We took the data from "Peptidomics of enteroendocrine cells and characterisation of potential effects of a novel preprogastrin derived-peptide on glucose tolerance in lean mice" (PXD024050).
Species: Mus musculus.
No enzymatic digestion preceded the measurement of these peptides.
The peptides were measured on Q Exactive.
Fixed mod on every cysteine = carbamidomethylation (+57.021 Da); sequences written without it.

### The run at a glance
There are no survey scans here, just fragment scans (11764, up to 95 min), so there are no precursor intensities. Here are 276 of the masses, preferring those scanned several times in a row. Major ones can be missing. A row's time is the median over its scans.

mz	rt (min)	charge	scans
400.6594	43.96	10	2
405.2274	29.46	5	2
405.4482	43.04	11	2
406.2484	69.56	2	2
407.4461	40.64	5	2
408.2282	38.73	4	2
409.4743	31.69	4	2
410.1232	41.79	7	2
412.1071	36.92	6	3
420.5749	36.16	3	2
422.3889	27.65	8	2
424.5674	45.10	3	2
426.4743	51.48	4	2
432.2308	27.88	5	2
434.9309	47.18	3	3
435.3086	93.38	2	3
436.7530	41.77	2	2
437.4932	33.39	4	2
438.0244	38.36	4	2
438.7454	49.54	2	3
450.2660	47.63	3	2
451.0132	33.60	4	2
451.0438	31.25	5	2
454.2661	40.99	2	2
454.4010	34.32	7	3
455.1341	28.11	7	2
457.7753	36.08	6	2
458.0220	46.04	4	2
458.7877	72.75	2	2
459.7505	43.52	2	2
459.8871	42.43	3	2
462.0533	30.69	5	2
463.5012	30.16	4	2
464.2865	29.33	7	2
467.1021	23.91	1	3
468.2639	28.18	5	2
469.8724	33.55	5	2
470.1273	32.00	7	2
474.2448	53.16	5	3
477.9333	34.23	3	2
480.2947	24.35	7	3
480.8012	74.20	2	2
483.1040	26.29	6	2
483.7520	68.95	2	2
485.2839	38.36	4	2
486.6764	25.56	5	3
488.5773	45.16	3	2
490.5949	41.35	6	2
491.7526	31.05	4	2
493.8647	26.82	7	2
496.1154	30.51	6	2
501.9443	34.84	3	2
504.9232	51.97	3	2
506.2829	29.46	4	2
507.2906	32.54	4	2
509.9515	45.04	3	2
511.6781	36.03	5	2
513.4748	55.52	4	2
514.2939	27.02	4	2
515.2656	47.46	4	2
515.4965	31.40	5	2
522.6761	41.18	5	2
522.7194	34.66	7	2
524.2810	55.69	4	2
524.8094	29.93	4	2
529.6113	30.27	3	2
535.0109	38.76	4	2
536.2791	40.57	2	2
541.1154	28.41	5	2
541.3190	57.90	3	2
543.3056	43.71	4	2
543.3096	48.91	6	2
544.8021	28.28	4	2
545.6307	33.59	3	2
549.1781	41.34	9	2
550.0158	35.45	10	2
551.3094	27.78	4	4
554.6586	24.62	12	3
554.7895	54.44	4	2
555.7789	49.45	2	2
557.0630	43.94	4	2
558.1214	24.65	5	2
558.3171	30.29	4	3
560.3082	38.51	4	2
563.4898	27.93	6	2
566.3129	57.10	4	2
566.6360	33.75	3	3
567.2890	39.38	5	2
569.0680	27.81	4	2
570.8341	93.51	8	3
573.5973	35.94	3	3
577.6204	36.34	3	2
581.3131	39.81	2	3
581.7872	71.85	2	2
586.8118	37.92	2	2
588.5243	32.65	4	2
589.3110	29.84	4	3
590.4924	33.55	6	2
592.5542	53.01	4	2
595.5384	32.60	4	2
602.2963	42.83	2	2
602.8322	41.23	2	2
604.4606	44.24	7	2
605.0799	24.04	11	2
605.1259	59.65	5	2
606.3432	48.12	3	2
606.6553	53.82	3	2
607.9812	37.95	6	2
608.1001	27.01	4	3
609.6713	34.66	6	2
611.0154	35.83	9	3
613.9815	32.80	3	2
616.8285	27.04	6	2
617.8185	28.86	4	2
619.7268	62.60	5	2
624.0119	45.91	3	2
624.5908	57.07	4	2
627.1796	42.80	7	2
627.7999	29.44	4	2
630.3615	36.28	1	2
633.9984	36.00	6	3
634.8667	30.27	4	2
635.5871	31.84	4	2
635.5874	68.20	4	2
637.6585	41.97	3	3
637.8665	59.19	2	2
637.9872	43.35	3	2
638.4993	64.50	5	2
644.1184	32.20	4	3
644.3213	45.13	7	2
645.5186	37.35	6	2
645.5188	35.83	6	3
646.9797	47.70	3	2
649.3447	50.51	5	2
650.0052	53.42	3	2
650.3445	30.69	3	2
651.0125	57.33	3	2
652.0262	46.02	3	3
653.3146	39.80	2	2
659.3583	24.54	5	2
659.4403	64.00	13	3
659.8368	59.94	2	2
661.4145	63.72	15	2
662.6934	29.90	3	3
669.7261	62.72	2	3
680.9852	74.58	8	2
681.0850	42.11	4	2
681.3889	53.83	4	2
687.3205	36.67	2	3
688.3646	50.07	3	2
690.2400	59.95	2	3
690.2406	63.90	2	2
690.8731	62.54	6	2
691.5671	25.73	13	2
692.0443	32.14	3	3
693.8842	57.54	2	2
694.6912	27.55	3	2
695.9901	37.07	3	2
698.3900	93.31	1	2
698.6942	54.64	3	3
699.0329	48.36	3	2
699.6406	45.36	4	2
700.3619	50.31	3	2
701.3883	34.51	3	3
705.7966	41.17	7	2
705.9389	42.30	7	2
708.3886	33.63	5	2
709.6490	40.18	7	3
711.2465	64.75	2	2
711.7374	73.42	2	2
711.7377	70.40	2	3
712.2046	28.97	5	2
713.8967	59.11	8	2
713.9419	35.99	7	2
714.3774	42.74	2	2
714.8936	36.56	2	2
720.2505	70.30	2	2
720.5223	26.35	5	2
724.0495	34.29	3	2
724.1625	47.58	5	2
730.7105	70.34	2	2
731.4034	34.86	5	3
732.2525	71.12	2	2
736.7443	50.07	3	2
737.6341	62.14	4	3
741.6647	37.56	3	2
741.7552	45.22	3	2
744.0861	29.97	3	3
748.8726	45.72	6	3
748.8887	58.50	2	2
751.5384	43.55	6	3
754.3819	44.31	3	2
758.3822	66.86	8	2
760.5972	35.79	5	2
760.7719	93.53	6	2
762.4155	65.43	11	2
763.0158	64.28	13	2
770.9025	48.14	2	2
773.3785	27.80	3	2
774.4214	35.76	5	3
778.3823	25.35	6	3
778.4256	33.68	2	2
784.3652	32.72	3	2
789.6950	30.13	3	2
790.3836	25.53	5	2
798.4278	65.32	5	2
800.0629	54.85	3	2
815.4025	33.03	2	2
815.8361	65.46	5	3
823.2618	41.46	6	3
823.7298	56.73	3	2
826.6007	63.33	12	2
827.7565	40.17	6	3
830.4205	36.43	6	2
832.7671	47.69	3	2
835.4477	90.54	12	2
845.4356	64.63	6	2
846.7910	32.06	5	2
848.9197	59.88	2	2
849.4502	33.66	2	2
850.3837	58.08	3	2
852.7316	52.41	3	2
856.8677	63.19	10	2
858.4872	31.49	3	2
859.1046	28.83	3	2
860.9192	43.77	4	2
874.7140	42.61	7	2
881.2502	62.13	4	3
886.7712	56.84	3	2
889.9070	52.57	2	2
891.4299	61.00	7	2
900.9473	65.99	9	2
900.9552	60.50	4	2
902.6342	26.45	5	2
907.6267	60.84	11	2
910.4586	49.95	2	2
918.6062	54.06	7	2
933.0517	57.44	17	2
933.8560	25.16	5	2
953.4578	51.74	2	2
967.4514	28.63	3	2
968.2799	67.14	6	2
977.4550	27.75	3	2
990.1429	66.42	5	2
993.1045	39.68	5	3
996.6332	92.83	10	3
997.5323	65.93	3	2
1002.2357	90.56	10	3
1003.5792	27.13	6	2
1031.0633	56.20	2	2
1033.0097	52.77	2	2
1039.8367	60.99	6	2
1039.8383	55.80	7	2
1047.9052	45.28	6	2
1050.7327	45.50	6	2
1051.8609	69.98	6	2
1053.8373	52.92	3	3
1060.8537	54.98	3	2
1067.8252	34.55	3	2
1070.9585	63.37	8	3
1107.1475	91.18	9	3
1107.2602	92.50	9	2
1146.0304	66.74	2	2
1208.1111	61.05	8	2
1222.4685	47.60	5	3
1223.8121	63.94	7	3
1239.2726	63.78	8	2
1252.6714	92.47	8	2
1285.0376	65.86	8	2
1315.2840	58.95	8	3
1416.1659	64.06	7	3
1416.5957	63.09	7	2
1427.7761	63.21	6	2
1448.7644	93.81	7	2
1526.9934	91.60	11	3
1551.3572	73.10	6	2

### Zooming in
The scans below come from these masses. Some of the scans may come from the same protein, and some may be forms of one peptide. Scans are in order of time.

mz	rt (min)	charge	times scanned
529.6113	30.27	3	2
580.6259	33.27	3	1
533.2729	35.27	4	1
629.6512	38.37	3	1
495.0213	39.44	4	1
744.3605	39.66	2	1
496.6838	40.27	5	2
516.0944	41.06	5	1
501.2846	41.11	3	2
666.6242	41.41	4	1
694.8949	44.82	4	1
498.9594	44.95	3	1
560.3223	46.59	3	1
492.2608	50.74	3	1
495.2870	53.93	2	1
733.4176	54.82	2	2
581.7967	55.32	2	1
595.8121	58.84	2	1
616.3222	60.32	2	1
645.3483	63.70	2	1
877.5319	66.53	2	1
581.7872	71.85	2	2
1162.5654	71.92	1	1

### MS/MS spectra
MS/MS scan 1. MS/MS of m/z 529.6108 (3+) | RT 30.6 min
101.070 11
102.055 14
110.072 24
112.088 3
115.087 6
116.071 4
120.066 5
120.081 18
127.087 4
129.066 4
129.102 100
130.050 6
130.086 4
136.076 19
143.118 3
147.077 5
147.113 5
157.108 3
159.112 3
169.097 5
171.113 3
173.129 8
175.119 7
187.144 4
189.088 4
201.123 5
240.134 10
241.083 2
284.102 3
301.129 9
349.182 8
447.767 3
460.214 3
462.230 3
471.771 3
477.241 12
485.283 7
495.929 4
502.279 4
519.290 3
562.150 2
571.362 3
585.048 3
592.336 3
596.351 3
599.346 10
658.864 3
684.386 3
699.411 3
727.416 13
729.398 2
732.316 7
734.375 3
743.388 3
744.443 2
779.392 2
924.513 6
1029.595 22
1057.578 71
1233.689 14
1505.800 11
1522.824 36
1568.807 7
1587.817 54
Fragment assignments: 136.076 imm Y | 102.055 a1 | 1233.689 b10 | 727.416 b6 | 101.070 imm Q | 599.346 b5 | 732.316 y6 | 130.050 b1 | 924.513 b8-H2O | 120.066 y1 | 189.088 y2-H2O | 112.088 imm R-NH3 | 699.411 a6 | 734.375 b12^2 | 471.771 b8^2 | 729.398 y12^2
Proposed sequence: [Acetyl]-SIRVTQKSYKM[Oxidation]ST
P(correct): 0.99
Competing matches: -

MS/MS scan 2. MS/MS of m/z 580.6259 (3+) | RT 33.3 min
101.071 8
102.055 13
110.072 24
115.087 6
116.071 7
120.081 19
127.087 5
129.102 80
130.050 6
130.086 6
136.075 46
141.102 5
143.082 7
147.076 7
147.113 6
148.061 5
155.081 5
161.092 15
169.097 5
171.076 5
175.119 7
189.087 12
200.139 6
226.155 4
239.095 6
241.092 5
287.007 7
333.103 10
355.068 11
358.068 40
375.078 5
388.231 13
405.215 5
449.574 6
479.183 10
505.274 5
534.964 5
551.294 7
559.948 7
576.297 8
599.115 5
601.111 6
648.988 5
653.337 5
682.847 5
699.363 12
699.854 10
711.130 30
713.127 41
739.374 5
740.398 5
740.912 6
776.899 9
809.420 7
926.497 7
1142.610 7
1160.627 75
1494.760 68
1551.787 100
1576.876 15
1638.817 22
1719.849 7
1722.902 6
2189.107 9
Fragment assignments: 1551.787 y16 | 1494.760 y15 | 1638.817 y17 | 120.081 imm F | 161.092 a2 | 699.363 y14^2 | 189.087 b2 | 809.420 b9-H2O | 505.274 y5 | 171.076 b2-H2O | 405.215 b9-H2O^2 | 739.374 y7 | 740.398 b8
Proposed sequence: TSGPGARISSSSFSRVGS
P(correct): 0.90
Competing matches: -

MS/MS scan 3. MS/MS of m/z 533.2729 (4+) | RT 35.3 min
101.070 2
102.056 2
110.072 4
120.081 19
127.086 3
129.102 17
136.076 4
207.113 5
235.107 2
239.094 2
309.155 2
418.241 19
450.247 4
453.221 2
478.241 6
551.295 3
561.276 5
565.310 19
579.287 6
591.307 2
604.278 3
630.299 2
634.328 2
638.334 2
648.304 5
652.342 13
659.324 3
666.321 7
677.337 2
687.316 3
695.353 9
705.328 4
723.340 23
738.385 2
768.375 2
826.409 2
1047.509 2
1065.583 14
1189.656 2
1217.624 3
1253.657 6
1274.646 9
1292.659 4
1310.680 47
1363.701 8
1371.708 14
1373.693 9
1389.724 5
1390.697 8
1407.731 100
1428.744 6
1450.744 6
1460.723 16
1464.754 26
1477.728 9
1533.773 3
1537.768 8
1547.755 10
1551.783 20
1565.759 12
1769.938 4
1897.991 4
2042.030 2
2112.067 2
Fragment assignments: 1407.731 y14 | 1310.680 y13 | 1464.754 y15 | 723.340 b7 | 1551.783 y16 | 120.081 imm F | 418.241 y4 | 565.310 y5 | 1460.723 b15-H2O | 652.342 y6 | 1565.759 b16 | 1547.755 b16-H2O | 1373.693 b14-H2O | 1537.768 a16 | 1390.697 y14-NH3 | 666.321 b6 | 478.241 b4 | 1253.657 y12 | 579.287 b5 | 1389.724 y14-H2O | 561.276 b5-H2O | 648.304 b6-H2O | 207.113 int(SF-CO) | 705.328 b7-H2O | 450.247 a4 | 1292.659 y13-H2O | 1533.773 y16-H2O | 1217.624 b12 | 551.295 a5 | 826.409 y8 | 634.328 y6-H2O | 235.107 int(SF)
Proposed sequence: SRSFTSGPGARISSSSFSRVG
P(correct): 0.99
Competing matches: -

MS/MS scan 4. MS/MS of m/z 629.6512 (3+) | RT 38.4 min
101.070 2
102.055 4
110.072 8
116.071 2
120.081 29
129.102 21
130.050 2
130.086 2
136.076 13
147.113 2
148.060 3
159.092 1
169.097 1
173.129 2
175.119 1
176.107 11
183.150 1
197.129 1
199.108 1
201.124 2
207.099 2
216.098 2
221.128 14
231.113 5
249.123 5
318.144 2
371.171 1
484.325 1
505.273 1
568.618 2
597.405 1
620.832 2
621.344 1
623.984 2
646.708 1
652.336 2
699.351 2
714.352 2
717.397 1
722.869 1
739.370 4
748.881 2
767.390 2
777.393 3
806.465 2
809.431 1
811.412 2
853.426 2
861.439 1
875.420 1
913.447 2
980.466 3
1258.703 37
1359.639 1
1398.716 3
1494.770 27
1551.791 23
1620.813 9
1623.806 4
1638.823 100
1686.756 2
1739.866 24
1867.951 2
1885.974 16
Against scan 2, this peptide measures about 147.08 Da heavier. Recurring here: that scan's y5, y7, y14^2, y15, y16 and y17.
Fragment assignments: 1638.823 y17 | 120.081 imm F | 1494.770 y15 | 1739.866 y18 | 1551.791 y16 | 221.128 a2 | 1620.813 y17-H2O | 249.123 b2 | 231.113 b2-H2O | 739.370 y7 | 173.129 int(IS-CO) | 201.124 int(IS) | 699.351 y14^2 | 652.336 y6 | 767.390 y16-H2O^2 | 318.144 b3-H2O | 623.984 p-NH3^3 | 913.447 y9 | 811.412 y17-NH3^2 | 505.273 y5 | 861.439 y18-H2O^2
Proposed sequence: FTSGPGARISSSSFSRVGS
P(correct): 0.99
Competing matches: -

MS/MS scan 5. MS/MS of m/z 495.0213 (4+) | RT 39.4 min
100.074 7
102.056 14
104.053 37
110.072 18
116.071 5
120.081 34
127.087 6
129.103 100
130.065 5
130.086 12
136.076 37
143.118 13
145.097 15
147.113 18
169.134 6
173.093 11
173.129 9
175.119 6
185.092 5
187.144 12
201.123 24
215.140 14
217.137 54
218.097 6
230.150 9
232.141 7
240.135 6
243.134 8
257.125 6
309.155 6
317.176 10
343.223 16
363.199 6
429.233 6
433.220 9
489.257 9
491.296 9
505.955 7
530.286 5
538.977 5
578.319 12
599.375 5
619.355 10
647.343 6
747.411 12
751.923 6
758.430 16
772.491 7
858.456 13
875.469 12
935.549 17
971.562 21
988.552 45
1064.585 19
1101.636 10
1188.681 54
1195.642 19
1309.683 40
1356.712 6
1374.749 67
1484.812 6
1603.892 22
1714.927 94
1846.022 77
Fragment assignments: 1714.927 y14-H2O | 1846.022 y15 | 1374.749 y11 | 1188.681 y10 | 217.137 a2 | 988.552 y8 | 104.053 imm M | 201.123 int(SL) | 1603.892 y13 | 102.056 imm E | 215.140 int(LE-CO) | 858.456 b14^2 | 578.319 y14^3 | 875.469 y7 | 747.411 y6 | 1101.636 y9 | 619.355 y5 | 491.296 y4 | 173.129 int(SL-CO) | 230.150 int(TK) | 243.134 int(LE) | 175.119 y1 | 257.125 int(QQ) | 429.233 y7-H2O^2 | 363.199 y3 | 751.923 y12^2
Proposed sequence: MLETKWSLLQQQKTSR
P(correct): 0.99
Competing matches: -

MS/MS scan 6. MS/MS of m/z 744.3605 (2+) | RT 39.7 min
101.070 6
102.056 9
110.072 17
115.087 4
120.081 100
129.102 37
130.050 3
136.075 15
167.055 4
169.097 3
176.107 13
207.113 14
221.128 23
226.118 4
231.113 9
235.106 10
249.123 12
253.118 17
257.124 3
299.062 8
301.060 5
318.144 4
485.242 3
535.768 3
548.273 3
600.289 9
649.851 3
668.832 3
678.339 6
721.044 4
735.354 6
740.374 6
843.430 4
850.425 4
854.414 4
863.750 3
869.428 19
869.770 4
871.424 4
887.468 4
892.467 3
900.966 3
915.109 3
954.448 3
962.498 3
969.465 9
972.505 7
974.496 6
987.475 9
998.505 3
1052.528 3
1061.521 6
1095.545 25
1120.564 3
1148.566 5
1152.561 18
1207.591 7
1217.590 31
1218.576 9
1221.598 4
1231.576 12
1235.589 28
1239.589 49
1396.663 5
Against scan 4, this peptide measures about 399.23 Da lighter. The peaks in common include scan 4's b2. Moved by the same mass: scan 4's y6 to 253.118 (y2 here), y15 to 1095.545 (y11 here), y16 to 1152.561 (y12 here), y17 to 1239.589 (y13 here).
Fragment assignments: 120.081 imm F | 1239.589 y13 | 1217.590 b13-H2O | 1235.589 b13 | 1095.545 y11 | 221.128 a2 | 1152.561 y12 | 253.118 y2 | 249.123 b2 | 235.106 y2-H2O | 231.113 b2-H2O | 1218.576 b13-NH3 | 974.496 b10 | 1061.521 b11 | 735.354 p-H2O^2 | 1148.566 b12 | 318.144 b3-H2O | 1221.598 y13-H2O | 226.118 int(PGA) | 887.468 b9 | 548.273 y11^2 | 998.505 y10 | 1120.564 a12
Proposed sequence: FTSGPGARISSSSFS
P(correct): 0.99
Competing matches: -

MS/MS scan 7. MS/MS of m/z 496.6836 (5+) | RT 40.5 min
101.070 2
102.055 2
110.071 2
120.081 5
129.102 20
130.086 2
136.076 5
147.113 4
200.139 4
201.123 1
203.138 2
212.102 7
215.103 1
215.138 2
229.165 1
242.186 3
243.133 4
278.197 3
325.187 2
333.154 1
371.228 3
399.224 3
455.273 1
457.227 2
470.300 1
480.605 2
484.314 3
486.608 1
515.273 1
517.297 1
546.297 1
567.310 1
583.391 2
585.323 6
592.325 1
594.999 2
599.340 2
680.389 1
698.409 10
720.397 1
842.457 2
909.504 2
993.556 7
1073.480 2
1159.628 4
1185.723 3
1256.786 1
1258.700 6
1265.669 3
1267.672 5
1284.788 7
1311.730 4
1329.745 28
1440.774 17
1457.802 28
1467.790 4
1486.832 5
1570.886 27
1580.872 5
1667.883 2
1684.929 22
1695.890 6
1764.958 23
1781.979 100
Fragment assignments: 1781.979 y15 | 1329.745 y11 | 1457.802 y12 | 1570.886 y13 | 1764.958 y15-NH3 | 1684.929 y14 | 129.102 y1-H2O | 1440.774 y12-NH3 | 698.409 b6 | 212.102 int(PN) | 1258.700 y10 | 1159.628 y9 | 1311.730 y11-H2O | 243.133 int(LE) | 147.113 y1 | 371.228 y3-NH3 | 484.314 b4 | 242.186 b2 | 130.086 y1-NH3 | 102.055 imm E | 1667.883 y14-NH3 | 457.227 int(LEVD) | 215.138 int(LE-CO) | 909.504 b8 | 325.187 int(PNI) | 101.070 imm Q | 567.310 b10-NH3^2 | 470.300 int(KLEV) | 455.273 int(QAVR) | 486.608 y12^3 | 215.103 int(VD) | 720.397 y12-H2O^2 | 680.389 b6-H2O | 517.297 y4
Proposed sequence: LKLEVDPNIQAVRTQEKEQIK
P(correct): 0.99
Competing matches: -

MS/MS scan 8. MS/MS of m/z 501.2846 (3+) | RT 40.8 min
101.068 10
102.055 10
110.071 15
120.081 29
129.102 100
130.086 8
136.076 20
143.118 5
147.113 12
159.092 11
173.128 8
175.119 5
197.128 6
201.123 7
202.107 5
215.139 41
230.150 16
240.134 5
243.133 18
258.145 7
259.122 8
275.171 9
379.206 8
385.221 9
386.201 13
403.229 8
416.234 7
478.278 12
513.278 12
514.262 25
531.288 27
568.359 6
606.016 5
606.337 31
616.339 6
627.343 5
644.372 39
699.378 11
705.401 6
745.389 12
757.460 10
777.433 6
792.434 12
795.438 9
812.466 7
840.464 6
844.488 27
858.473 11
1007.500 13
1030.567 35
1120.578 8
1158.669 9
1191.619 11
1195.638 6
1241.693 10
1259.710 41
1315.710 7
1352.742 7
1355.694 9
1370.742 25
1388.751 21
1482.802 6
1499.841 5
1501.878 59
Fragment assignments: 129.102 y1-H2O | 215.139 a2 | 1259.710 y10 | 644.372 y5 | 1030.567 y8 | 844.488 y7 | 531.288 y4 | 1370.742 y11-H2O | 514.262 y4-NH3 | 1388.751 y11 | 243.133 b2 | 230.150 int(TK) | 386.201 y3-NH3 | 513.278 y4-H2O | 147.113 y1 | 745.389 b6 | 159.092 imm W | 858.473 b7 | 757.460 y6 | 102.055 imm E | 1241.693 y10-H2O | 1158.669 y9 | 275.171 y2 | 385.221 y3-H2O | 403.229 y3 | 130.086 y1-NH3 | 173.128 int(SL-CO) | 258.145 y2-NH3 | 201.123 int(SL) | 840.464 b7-H2O | 627.343 y5-NH3
Proposed sequence: LETKWSLLQQQK
P(correct): 0.99
Competing matches: -

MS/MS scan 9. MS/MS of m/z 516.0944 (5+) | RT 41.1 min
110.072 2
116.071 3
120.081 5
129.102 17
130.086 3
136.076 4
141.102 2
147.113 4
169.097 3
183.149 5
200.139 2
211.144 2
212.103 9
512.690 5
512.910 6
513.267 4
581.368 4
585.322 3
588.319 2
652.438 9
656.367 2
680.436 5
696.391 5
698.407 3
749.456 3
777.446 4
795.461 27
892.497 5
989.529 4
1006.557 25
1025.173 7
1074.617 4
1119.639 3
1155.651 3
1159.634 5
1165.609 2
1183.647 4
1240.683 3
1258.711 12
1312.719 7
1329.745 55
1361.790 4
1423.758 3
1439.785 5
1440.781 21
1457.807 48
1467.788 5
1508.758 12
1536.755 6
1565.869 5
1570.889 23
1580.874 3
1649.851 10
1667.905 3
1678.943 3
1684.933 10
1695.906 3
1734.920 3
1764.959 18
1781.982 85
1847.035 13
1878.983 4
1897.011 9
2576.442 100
Relative to scan 7, the neutral mass is about 97.05 Da heavier. Shared peaks include that scan's y1, y9, y10, y11, y12, y13, y14 and y15. Moved by the same mass: scan 7's b4 to 581.368 (b5 here), b6 to 795.461 (b7 here), b8 to 1006.557 (b9 here).
Fragment assignments: 2576.442 p | 1781.982 y15 | 1329.745 y11 | 1457.807 y12 | 795.461 b7 | 1006.557 b9 | 1570.889 y13 | 1440.781 y12-NH3 | 1764.959 y15-NH3 | 129.102 y1-H2O | 1258.711 y10 | 1684.933 y14 | 652.438 a6 | 1897.011 y16 | 212.103 int(PN) | 1312.719 y11-NH3 | 183.149 a2 | 680.436 b6 | 512.690 p-NH3^5 | 1439.785 y12-H2O | 1159.634 y9 | 777.446 b7-H2O | 147.113 y1 | 1183.647 y20^2 | 581.368 b5 | 989.529 b9-NH3 | 1119.639 b10 | 130.086 y1-NH3 | 1667.905 y14-NH3 | 211.144 b2 | 656.367 y11-H2O^2
Proposed sequence: PLKLEVDPNIQAVRTQEKEQIK
P(correct): 0.99
Competing matches: -

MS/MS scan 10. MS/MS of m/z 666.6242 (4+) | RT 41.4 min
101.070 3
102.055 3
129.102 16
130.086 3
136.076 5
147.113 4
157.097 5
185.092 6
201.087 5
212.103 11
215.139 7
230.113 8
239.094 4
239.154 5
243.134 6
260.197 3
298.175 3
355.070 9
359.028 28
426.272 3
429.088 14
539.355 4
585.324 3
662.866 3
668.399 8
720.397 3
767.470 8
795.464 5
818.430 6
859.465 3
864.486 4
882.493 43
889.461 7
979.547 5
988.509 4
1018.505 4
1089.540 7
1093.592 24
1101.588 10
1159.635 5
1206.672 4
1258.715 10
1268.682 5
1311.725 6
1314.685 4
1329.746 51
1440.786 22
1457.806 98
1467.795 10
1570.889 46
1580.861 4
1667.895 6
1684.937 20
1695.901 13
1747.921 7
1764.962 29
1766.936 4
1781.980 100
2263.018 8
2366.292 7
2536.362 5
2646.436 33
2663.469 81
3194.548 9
Compared with scan 9, this peptide measures about 87.03 Da heavier. The peaks in common include that scan's y1, y9, y10, y11, y12, y13, y14 and y15. Moved by the same mass: scan 9's b2 to 298.175 (b3 here), b5 to 668.399 (b6 here), b6 to 767.470 (b7 here), b7 to 882.493 (b8 here), b9 to 1093.592 (b10 here).
Fragment assignments: 1781.980 y15 | 1457.806 y12 | 2663.469 p | 1329.746 y11 | 1570.889 y13 | 882.493 b8 | 1764.962 y15-NH3 | 1093.592 b10 | 1440.786 y12-NH3 | 1684.937 y14 | 129.102 y1-H2O | 212.103 int(PN) | 1258.715 y10 | 668.399 b6 | 767.470 b7 | 230.113 int(TQ) | 215.139 int(LE-CO) | 2366.292 y20 | 243.134 int(LE) | 1311.725 y11-H2O | 1667.895 y14-NH3 | 185.092 b2 | 1159.635 y9 | 157.097 a2 | 979.547 b9 | 147.113 y1 | 1206.672 b11 | 864.486 b8-H2O | 539.355 b5 | 102.055 imm E | 298.175 b3 | 426.272 b4 | 720.397 y12-H2O^2 | 101.070 imm Q | 260.197 y2 | 130.086 y1-NH3
Proposed sequence: SPLKLEVDPNIQAVRTQEKEQIK
P(correct): 0.99
Competing matches: -

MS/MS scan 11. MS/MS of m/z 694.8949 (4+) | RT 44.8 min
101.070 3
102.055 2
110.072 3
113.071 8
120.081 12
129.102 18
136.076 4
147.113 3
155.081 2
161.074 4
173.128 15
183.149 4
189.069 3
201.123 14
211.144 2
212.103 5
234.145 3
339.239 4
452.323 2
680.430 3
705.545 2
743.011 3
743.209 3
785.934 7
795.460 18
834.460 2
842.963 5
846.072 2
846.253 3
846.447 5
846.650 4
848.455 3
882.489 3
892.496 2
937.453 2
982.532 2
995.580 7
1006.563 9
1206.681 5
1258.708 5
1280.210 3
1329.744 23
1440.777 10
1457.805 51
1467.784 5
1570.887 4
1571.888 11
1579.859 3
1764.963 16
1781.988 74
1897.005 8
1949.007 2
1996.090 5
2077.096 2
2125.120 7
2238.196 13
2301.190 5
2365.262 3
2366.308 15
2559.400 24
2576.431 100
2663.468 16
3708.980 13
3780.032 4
Against scan 10, the neutral mass is about 113.08 Da heavier. Shared peaks include that scan's y1, y10, y11, y12, y13, y15 and y20. Shifted by that mass: that scan's b8 to 995.580 (b9 here), b10 to 1206.681 (b11 here).
Fragment assignments: 2576.431 y22 | 1781.988 y15 | 1457.805 y12 | 2559.400 y22-NH3 | 1329.744 y11 | 129.102 y1-H2O | 1764.963 y15-NH3 | 2663.468 y23 | 2366.308 y20 | 173.128 a2 | 201.123 b2 | 2238.196 y19 | 1440.777 y12-NH3 | 1897.005 y16 | 995.580 b9 | 2125.120 y18 | 1258.708 y10 | 212.103 int(PN) | 1996.090 y17 | 842.963 y14^2 | 1206.681 b11 | 183.149 int(PL-CO) | 1570.887 y13 | 339.239 int(PLK) | 882.489 y15-H2O^2 | 101.070 imm Q | 680.430 int(PLKLEV) | 147.113 y1 | 1280.210 y22-NH3^2 | 452.323 int(PLKL) | 102.055 imm E | 211.144 int(PL) | 834.460 y14-NH3^2
Proposed sequence: LSPLKLEVDPNIQAVRTQEKEQIK
P(correct): 0.99
Competing matches: -

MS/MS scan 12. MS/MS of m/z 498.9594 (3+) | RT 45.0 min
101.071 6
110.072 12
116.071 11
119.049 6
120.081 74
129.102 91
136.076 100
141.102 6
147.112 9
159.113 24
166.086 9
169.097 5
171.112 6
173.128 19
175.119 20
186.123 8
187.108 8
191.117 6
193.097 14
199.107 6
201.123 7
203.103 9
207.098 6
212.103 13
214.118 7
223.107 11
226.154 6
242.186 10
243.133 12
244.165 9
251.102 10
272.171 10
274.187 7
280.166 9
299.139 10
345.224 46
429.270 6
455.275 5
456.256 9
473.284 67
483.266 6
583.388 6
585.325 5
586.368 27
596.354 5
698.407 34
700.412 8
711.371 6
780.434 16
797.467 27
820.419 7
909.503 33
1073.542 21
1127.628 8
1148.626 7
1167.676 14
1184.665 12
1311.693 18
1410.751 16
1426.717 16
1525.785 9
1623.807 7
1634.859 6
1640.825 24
Compared with scan 7, this peptide measures about 984.53 Da lighter. Recurring here: scan 7's b2, b6 and b8. Shifted by that mass: scan 7's y11 to 345.224 (y3 here), y12 to 473.284 (y4 here), y13 to 586.368 (y5 here), y14 to 700.412 (y6 here), y15 to 797.467 (y7 here).
Fragment assignments: 473.284 y4 | 345.224 y3 | 698.407 b6 | 909.503 b8 | 586.368 y5 | 797.467 y7 | 175.119 y1 | 780.434 y7-NH3 | 242.186 b2 | 456.256 y4-NH3 | 700.412 y6 | 274.187 y2 | 101.071 imm Q | 455.275 y4-H2O
Proposed sequence: LKLEVDPNIQAVR
P(correct): 0.98
Competing matches: -

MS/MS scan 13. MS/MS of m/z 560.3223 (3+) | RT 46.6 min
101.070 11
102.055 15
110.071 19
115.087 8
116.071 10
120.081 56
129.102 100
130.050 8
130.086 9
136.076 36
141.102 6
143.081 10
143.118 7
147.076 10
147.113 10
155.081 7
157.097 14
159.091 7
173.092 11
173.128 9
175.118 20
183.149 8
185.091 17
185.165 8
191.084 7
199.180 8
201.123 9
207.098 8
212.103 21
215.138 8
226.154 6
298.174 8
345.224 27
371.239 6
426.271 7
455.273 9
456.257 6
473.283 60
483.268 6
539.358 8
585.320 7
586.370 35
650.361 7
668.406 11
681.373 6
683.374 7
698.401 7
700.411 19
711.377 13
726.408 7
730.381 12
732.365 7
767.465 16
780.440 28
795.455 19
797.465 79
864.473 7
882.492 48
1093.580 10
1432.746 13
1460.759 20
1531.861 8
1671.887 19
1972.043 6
Against scan 12, the neutral mass is about 184.09 Da heavier. The peaks in common include that scan's y1, y3, y4, y5, y6 and y7. Moved by the same mass: that scan's b2 to 426.271 (b4 here), b6 to 882.492 (b8 here), b8 to 1093.580 (b10 here).
Fragment assignments: 797.465 y7 | 473.283 y4 | 882.492 b8 | 586.370 y5 | 780.440 y7-NH3 | 345.224 y3 | 212.103 int(PN) | 175.118 y1 | 700.411 y6 | 185.091 b2 | 767.465 b7 | 102.055 imm E | 157.097 a2 | 668.406 b6 | 101.070 imm Q | 1093.580 b10 | 455.273 y4-H2O | 539.358 b5 | 298.174 b3 | 683.374 y6-NH3 | 426.271 b4 | 864.473 b8-H2O | 456.257 y4-NH3
Proposed sequence: SPLKLEVDPNIQAVR
P(correct): 0.99
Competing matches: -

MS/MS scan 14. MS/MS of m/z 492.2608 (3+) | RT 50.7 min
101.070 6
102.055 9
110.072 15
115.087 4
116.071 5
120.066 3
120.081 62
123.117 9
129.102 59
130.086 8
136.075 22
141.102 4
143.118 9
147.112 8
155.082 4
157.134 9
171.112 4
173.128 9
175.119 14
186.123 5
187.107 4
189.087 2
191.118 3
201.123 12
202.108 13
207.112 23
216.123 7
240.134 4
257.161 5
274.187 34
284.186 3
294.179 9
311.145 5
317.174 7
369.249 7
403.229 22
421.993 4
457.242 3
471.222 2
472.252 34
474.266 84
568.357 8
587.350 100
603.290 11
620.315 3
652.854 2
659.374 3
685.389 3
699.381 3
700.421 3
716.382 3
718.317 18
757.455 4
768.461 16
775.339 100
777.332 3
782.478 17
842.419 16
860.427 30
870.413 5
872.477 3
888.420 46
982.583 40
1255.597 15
Fragment assignments: 587.350 y5 | 775.339 b7 | 474.266 y4 | 888.420 b8 | 472.252 b4 | 274.187 y2 | 860.427 a8 | 403.229 y3 | 718.317 b6 | 175.119 y1 | 201.123 int(SL) | 603.290 b5 | 173.128 int(SL-CO) | 102.055 imm E | 143.118 int(GI-CO) | 294.179 y5^2 | 257.161 y2-NH3 | 870.413 b8-H2O | 171.112 int(GI) | 757.455 y7 | 872.477 y8 | 457.242 y4-NH3
Proposed sequence: RSLDMDGIIAEVR
P(correct): 0.99
Competing matches: -

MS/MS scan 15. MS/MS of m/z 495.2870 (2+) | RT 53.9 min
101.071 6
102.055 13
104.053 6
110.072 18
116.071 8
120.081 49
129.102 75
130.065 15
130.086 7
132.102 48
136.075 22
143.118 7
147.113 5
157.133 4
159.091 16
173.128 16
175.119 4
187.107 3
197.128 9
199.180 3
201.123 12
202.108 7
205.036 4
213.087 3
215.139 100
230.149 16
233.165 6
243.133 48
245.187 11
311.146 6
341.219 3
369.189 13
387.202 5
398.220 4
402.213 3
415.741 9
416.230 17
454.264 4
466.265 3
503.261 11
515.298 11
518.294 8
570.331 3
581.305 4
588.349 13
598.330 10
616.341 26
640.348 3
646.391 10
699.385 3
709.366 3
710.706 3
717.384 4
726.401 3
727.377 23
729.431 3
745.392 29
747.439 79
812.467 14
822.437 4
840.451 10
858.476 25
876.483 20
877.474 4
Against scan 8, the neutral mass is about 512.27 Da lighter. The peaks in common include that scan's b2, b6 and b7. Shifted by that mass: that scan's y5 to 132.102 (y1 here), y6 to 245.187 (y2 here), y8 to 518.294 (y4 here), y9 to 646.391 (y5 here), y10 to 747.439 (y6 here).
Fragment assignments: 215.139 a2 | 747.439 y6 | 132.102 y1 | 243.133 b2 | 745.392 b6 | 858.476 b7 | 727.377 b6-H2O | 876.483 y7 | 416.230 int(TKW) | 159.091 imm W | 173.128 int(SL-CO) | 230.149 int(TK) | 102.055 imm E | 369.189 int(WSL-H2O) | 201.123 int(SL) | 245.187 y2 | 515.298 int(KWSL) | 503.261 int(TKWS) | 840.451 b7-H2O | 646.391 y5 | 518.294 y4 | 387.202 int(WSL) | 398.220 int(TKW-H2O) | 454.264 b4-H2O | 640.348 b5-H2O | 402.213 int(KWS) | 729.431 y6-H2O
Proposed sequence: LETKWSLL
P(correct): 0.95
Competing matches: -

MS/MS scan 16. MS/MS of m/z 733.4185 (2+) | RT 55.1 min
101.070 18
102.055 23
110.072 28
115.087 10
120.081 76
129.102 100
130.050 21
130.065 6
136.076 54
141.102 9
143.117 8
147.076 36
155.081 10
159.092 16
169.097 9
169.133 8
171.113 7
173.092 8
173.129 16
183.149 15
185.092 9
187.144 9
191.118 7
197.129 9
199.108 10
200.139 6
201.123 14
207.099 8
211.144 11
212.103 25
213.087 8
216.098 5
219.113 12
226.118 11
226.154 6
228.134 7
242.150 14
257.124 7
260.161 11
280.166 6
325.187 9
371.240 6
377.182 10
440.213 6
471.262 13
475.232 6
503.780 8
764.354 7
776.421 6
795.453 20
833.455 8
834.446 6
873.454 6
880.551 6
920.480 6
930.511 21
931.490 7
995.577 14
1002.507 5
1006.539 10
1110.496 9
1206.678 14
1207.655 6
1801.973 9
Against scan 11, the neutral mass is about 1310.73 Da lighter. The peaks in common include scan 11's b2, b9 and b11. Moved by the same mass: scan 11's y12 to 147.076 (y1 here), y13 to 260.161 (y2 here), y15 to 471.262 (y4 here).
Fragment assignments: 147.076 y1 | 102.055 imm E | 130.050 y1-NH3 | 101.070 imm Q | 173.129 a2 | 201.123 b2 | 1206.678 b11 | 995.577 b9 | 242.150 y2-H2O | 471.262 y4 | 260.161 y2 | 280.166 b3-H2O | 880.551 b8
Proposed sequence: LSPLKLEVDPNIQ
P(correct): 0.90
Competing matches: -

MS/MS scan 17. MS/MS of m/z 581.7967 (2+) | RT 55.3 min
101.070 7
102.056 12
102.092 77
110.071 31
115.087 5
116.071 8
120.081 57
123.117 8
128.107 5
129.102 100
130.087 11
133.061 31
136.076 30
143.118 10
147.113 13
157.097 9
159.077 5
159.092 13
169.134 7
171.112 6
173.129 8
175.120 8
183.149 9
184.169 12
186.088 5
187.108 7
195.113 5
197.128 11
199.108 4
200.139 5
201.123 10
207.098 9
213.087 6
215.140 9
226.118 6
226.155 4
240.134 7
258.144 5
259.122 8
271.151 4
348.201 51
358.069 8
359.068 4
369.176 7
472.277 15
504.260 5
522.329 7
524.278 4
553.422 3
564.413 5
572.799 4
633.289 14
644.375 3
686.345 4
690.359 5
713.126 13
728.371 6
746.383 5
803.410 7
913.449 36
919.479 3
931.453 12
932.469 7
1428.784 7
Fragment assignments: 120.081 imm F | 913.449 b12-H2O | 133.061 y2 | 931.453 b12 | 803.410 b10 | 240.134 b3-H2O | 728.371 b9-H2O | 186.088 int(GGA) | 159.077 b2 | 746.383 b9 | 258.144 b3 | 524.278 b7-H2O | 572.799 p-H2O^2
Proposed sequence: TGVGLGGFGGAGVGG
P(correct): 0.90
Competing matches: -

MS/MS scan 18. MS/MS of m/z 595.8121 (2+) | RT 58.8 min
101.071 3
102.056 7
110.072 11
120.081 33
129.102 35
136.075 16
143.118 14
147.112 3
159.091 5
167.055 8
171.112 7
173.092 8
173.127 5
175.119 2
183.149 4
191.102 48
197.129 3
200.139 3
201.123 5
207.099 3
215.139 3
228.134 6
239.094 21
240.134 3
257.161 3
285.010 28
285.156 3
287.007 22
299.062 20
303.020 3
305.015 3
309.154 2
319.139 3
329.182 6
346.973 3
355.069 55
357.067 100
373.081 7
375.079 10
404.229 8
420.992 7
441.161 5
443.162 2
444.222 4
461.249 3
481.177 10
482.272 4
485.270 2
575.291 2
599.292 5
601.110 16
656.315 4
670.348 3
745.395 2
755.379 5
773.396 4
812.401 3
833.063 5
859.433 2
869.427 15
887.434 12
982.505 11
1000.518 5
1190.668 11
Fragment assignments: 191.102 y2 | 120.081 imm F | 869.427 b12-H2O | 143.118 a2 | 887.434 b12 | 982.505 b13-H2O | 173.092 y2-H2O | 171.112 b2 | 329.182 int(GGIT) | 228.134 b3 | 755.379 b10-H2O | 599.292 b8-H2O | 1000.518 b13 | 773.396 b10 | 656.315 b9-H2O | 812.401 b11-H2O | 319.139 int(GGFG) | 257.161 a4 | 200.139 a3 | 285.156 b4 | 745.395 a10
Proposed sequence: GLGGFGGAGVGGITA
P(correct): 0.90
Competing matches: -

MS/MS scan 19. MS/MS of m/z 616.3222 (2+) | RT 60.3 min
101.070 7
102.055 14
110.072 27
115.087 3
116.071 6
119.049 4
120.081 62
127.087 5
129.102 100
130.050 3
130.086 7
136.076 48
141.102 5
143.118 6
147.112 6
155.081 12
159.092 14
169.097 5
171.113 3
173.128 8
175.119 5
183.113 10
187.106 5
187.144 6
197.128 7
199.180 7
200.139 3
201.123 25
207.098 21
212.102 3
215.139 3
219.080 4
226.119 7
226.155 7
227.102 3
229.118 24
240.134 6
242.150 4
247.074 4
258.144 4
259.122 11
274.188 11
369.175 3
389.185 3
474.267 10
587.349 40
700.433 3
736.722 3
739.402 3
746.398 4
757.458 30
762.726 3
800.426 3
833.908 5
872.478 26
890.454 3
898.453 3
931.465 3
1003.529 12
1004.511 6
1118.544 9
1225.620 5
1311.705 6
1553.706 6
Relative to scan 14, the neutral mass is about 243.13 Da lighter. Shared peaks include scan 14's y1, y2, y4, y5, y7 and y8. Shifted by that mass: scan 14's b4 to 229.118 (b2 here).
Fragment assignments: 587.349 y5 | 757.458 y7 | 872.478 y8 | 201.123 a2 | 229.118 b2 | 102.055 imm E | 1003.529 y9 | 274.188 y2 | 474.267 y4 | 1118.544 y10 | 175.119 y1 | 700.433 y6
Proposed sequence: LDMDGIIAEVR
P(correct): 0.99
Competing matches: -

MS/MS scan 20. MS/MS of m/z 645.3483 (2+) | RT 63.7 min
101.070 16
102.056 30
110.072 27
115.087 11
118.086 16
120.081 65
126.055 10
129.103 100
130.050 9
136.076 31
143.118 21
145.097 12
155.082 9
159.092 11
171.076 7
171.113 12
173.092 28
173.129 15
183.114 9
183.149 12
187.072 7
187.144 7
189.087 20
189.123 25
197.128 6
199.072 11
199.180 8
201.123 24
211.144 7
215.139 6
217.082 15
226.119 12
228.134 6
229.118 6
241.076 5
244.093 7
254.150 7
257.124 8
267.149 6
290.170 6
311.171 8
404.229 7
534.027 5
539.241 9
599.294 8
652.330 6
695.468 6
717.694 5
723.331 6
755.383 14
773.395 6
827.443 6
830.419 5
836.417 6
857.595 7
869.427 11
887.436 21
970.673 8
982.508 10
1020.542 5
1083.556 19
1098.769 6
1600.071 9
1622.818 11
Relative to scan 18, the neutral mass is about 99.07 Da heavier. Recurring here: scan 18's b2, b3, b10 and b12. Moved by the same mass: scan 18's y2 to 290.170 (y3 here).
Fragment assignments: 120.081 imm F | 189.123 y2 | 143.118 a2 | 887.436 b12 | 1083.556 b14-H2O | 118.086 y1 | 755.383 b10-H2O | 171.113 b2 | 869.427 b12-H2O | 982.508 b13-H2O | 599.294 b8-H2O | 228.134 b3 | 773.395 b10 | 290.170 y3 | 830.419 b11
Proposed sequence: GLGGFGGAGVGGITAV
P(correct): 0.99
Competing matches: -

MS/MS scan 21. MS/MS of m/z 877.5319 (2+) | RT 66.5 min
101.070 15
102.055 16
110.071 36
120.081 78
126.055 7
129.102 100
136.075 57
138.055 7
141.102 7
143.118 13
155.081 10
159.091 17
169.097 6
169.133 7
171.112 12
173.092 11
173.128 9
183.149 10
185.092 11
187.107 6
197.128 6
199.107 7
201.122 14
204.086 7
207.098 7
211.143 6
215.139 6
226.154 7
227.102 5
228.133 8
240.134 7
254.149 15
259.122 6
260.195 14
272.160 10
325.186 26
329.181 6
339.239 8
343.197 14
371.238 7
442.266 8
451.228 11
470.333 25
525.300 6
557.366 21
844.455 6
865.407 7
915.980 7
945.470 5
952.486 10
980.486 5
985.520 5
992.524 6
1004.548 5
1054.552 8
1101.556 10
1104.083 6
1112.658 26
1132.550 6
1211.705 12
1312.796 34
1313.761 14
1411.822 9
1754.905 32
Fragment assignments: 1312.796 y12 | 325.186 b4-H2O | 1112.658 y10 | 470.333 y4 | 557.366 y5 | 101.070 imm Q | 254.149 b3-H2O | 343.197 b4 | 260.195 y2 | 143.118 a2 | 171.112 b2 | 272.160 b3 | 339.239 int(PLK) | 442.266 b5 | 525.300 b6-H2O | 329.181 int(QSL)
Proposed sequence: GITAVTVNQSLLSPLKL
P(correct): 0.90
Competing matches: -

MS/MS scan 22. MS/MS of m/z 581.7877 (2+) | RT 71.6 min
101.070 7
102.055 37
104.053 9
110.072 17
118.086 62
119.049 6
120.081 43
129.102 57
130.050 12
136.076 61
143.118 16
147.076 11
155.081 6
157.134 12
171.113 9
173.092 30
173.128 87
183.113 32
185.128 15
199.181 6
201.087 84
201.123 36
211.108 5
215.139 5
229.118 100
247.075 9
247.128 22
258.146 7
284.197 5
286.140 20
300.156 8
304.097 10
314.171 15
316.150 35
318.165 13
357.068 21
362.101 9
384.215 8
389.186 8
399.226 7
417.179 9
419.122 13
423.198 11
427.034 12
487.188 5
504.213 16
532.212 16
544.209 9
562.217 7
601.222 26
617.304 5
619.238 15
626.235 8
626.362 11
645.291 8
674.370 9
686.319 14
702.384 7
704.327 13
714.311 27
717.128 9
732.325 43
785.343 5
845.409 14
Fragment assignments: 229.118 y2-H2O | 173.128 a2 | 201.087 int(AE) | 118.086 y1 | 732.325 b7 | 102.055 imm E | 201.123 b2 | 316.150 b3 | 183.113 b2-H2O | 173.092 int(AE-CO) | 714.311 b7-H2O | 601.222 b6-H2O | 247.128 y2 | 286.140 int(DGI) | 143.118 int(GI-CO) | 185.128 int(IA) | 619.238 b6 | 314.171 int(IAE) | 845.409 b8 | 704.327 a7 | 318.165 y3 | 419.122 int(DMDG) | 157.134 int(IA-CO) | 304.097 int(MDG) | 417.179 int(MDGI) | 104.053 imm M | 362.101 int(DMD) | 247.075 int(DM) | 544.209 b5-H2O | 171.113 int(GI) | 300.156 y3-H2O | 399.226 int(DGII) | 562.217 b5 | 284.197 int(GII)
Proposed sequence: SLDMDGIIAEV
P(correct): 0.99
Competing matches: -

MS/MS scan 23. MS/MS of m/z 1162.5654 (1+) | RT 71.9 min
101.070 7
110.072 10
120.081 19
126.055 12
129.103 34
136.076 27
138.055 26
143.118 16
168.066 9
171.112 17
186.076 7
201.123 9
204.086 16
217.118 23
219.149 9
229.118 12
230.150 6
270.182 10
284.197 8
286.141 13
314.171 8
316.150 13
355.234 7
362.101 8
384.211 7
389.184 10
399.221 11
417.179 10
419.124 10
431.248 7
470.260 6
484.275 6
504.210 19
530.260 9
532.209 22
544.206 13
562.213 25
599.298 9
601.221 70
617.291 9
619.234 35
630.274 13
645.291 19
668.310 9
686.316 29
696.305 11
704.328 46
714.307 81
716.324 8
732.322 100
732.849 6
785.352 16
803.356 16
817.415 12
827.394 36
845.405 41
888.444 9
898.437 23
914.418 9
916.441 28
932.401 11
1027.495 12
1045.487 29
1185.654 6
The same neutral mass as scan 22, at another charge and at about the same time. Recurring here: that scan's b2, b3, b5, b6, b7 and b8.
Fragment assignments: 732.322 b7 | 714.307 b7-H2O | 601.221 b6-H2O | 704.328 a7 | 845.405 b8 | 827.394 b8-H2O | 619.234 b6 | 1045.487 b10 | 916.441 b9 | 562.213 b5 | 898.437 b9-H2O | 171.112 int(GI) | 143.118 int(GI-CO) | 544.206 b5-H2O | 286.141 int(DGI) | 316.150 b3 | 817.415 a8 | 229.118 y2-H2O | 399.221 int(DGII) | 419.124 int(DMDG) | 417.179 int(MDGI) | 201.123 b2 | 888.444 a9 | 362.101 int(DMD) | 314.171 int(IAE) | 284.197 int(GII) | 355.234 int(GIIA) | 431.248 y4
Proposed sequence: SLDMDGIIAEV
P(correct): 0.99
Competing matches: -

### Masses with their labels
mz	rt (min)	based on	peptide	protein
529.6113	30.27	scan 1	[Acetyl]-SIRVTQKSYKM[Oxidation]ST	Krt8 (or a close relative)
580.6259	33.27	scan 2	TSGPGARISSSSFSRVGS	Krt8 (or a close relative)
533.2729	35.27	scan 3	SRSFTSGPGARISSSSFSRVG	Krt8 (or a close relative)
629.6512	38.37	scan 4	FTSGPGARISSSSFSRVGS	Krt8 (or a close relative)
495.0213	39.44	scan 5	MLETKWSLLQQQKTSR	Krt8 (or a close relative)
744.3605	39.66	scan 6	FTSGPGARISSSSFS	Krt8 (or a close relative)
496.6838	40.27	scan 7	LKLEVDPNIQAVRTQEKEQIK	Krt8 (or a close relative)
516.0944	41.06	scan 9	PLKLEVDPNIQAVRTQEKEQIK	Krt8 (or a close relative)
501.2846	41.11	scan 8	LETKWSLLQQQK	Krt8 (or a close relative)
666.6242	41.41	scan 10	SPLKLEVDPNIQAVRTQEKEQIK	Krt8 (or a close relative)
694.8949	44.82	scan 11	LSPLKLEVDPNIQAVRTQEKEQIK	Krt8 (or a close relative)
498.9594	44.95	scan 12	LKLEVDPNIQAVR	Krt8 (or a close relative)
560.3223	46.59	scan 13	SPLKLEVDPNIQAVR	Krt8 (or a close relative)
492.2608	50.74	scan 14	RSLDMDGIIAEVR	Krt8 (or a close relative)
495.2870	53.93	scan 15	LETKWSLL	Krt8 (or a close relative)
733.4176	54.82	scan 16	LSPLKLEVDPNIQ	Krt8 (or a close relative)
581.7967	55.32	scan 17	TGVGLGGFGGAGVGG	Krt8 (or a close relative)
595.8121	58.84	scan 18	GLGGFGGAGVGGITA	Krt8 (or a close relative)
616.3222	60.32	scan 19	LDMDGIIAEVR	Krt8 (or a close relative)
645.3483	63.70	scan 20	GLGGFGGAGVGGITAV	Krt8 (or a close relative)
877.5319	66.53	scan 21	GITAVTVNQSLLSPLKL	Krt8 (or a close relative)
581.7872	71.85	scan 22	SLDMDGIIAEV	Krt8 (or a close relative)
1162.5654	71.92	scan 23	SLDMDGIIAEV	Krt8 (or a close relative)

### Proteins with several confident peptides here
- Scans 1, 2, 3, 4, 5, 6, 7, 8, 9, 10, 11, 12, 13, 14, 15, 16, 17, 18, 19, 20, 21, 22 and 23: 22 peptides of Keratin, type II cytoskeletal 8 (Krt8, P11679). These scans cover residues 2-14, 22-43, 54-102, 124-139 and 258-270 of its 490 residues.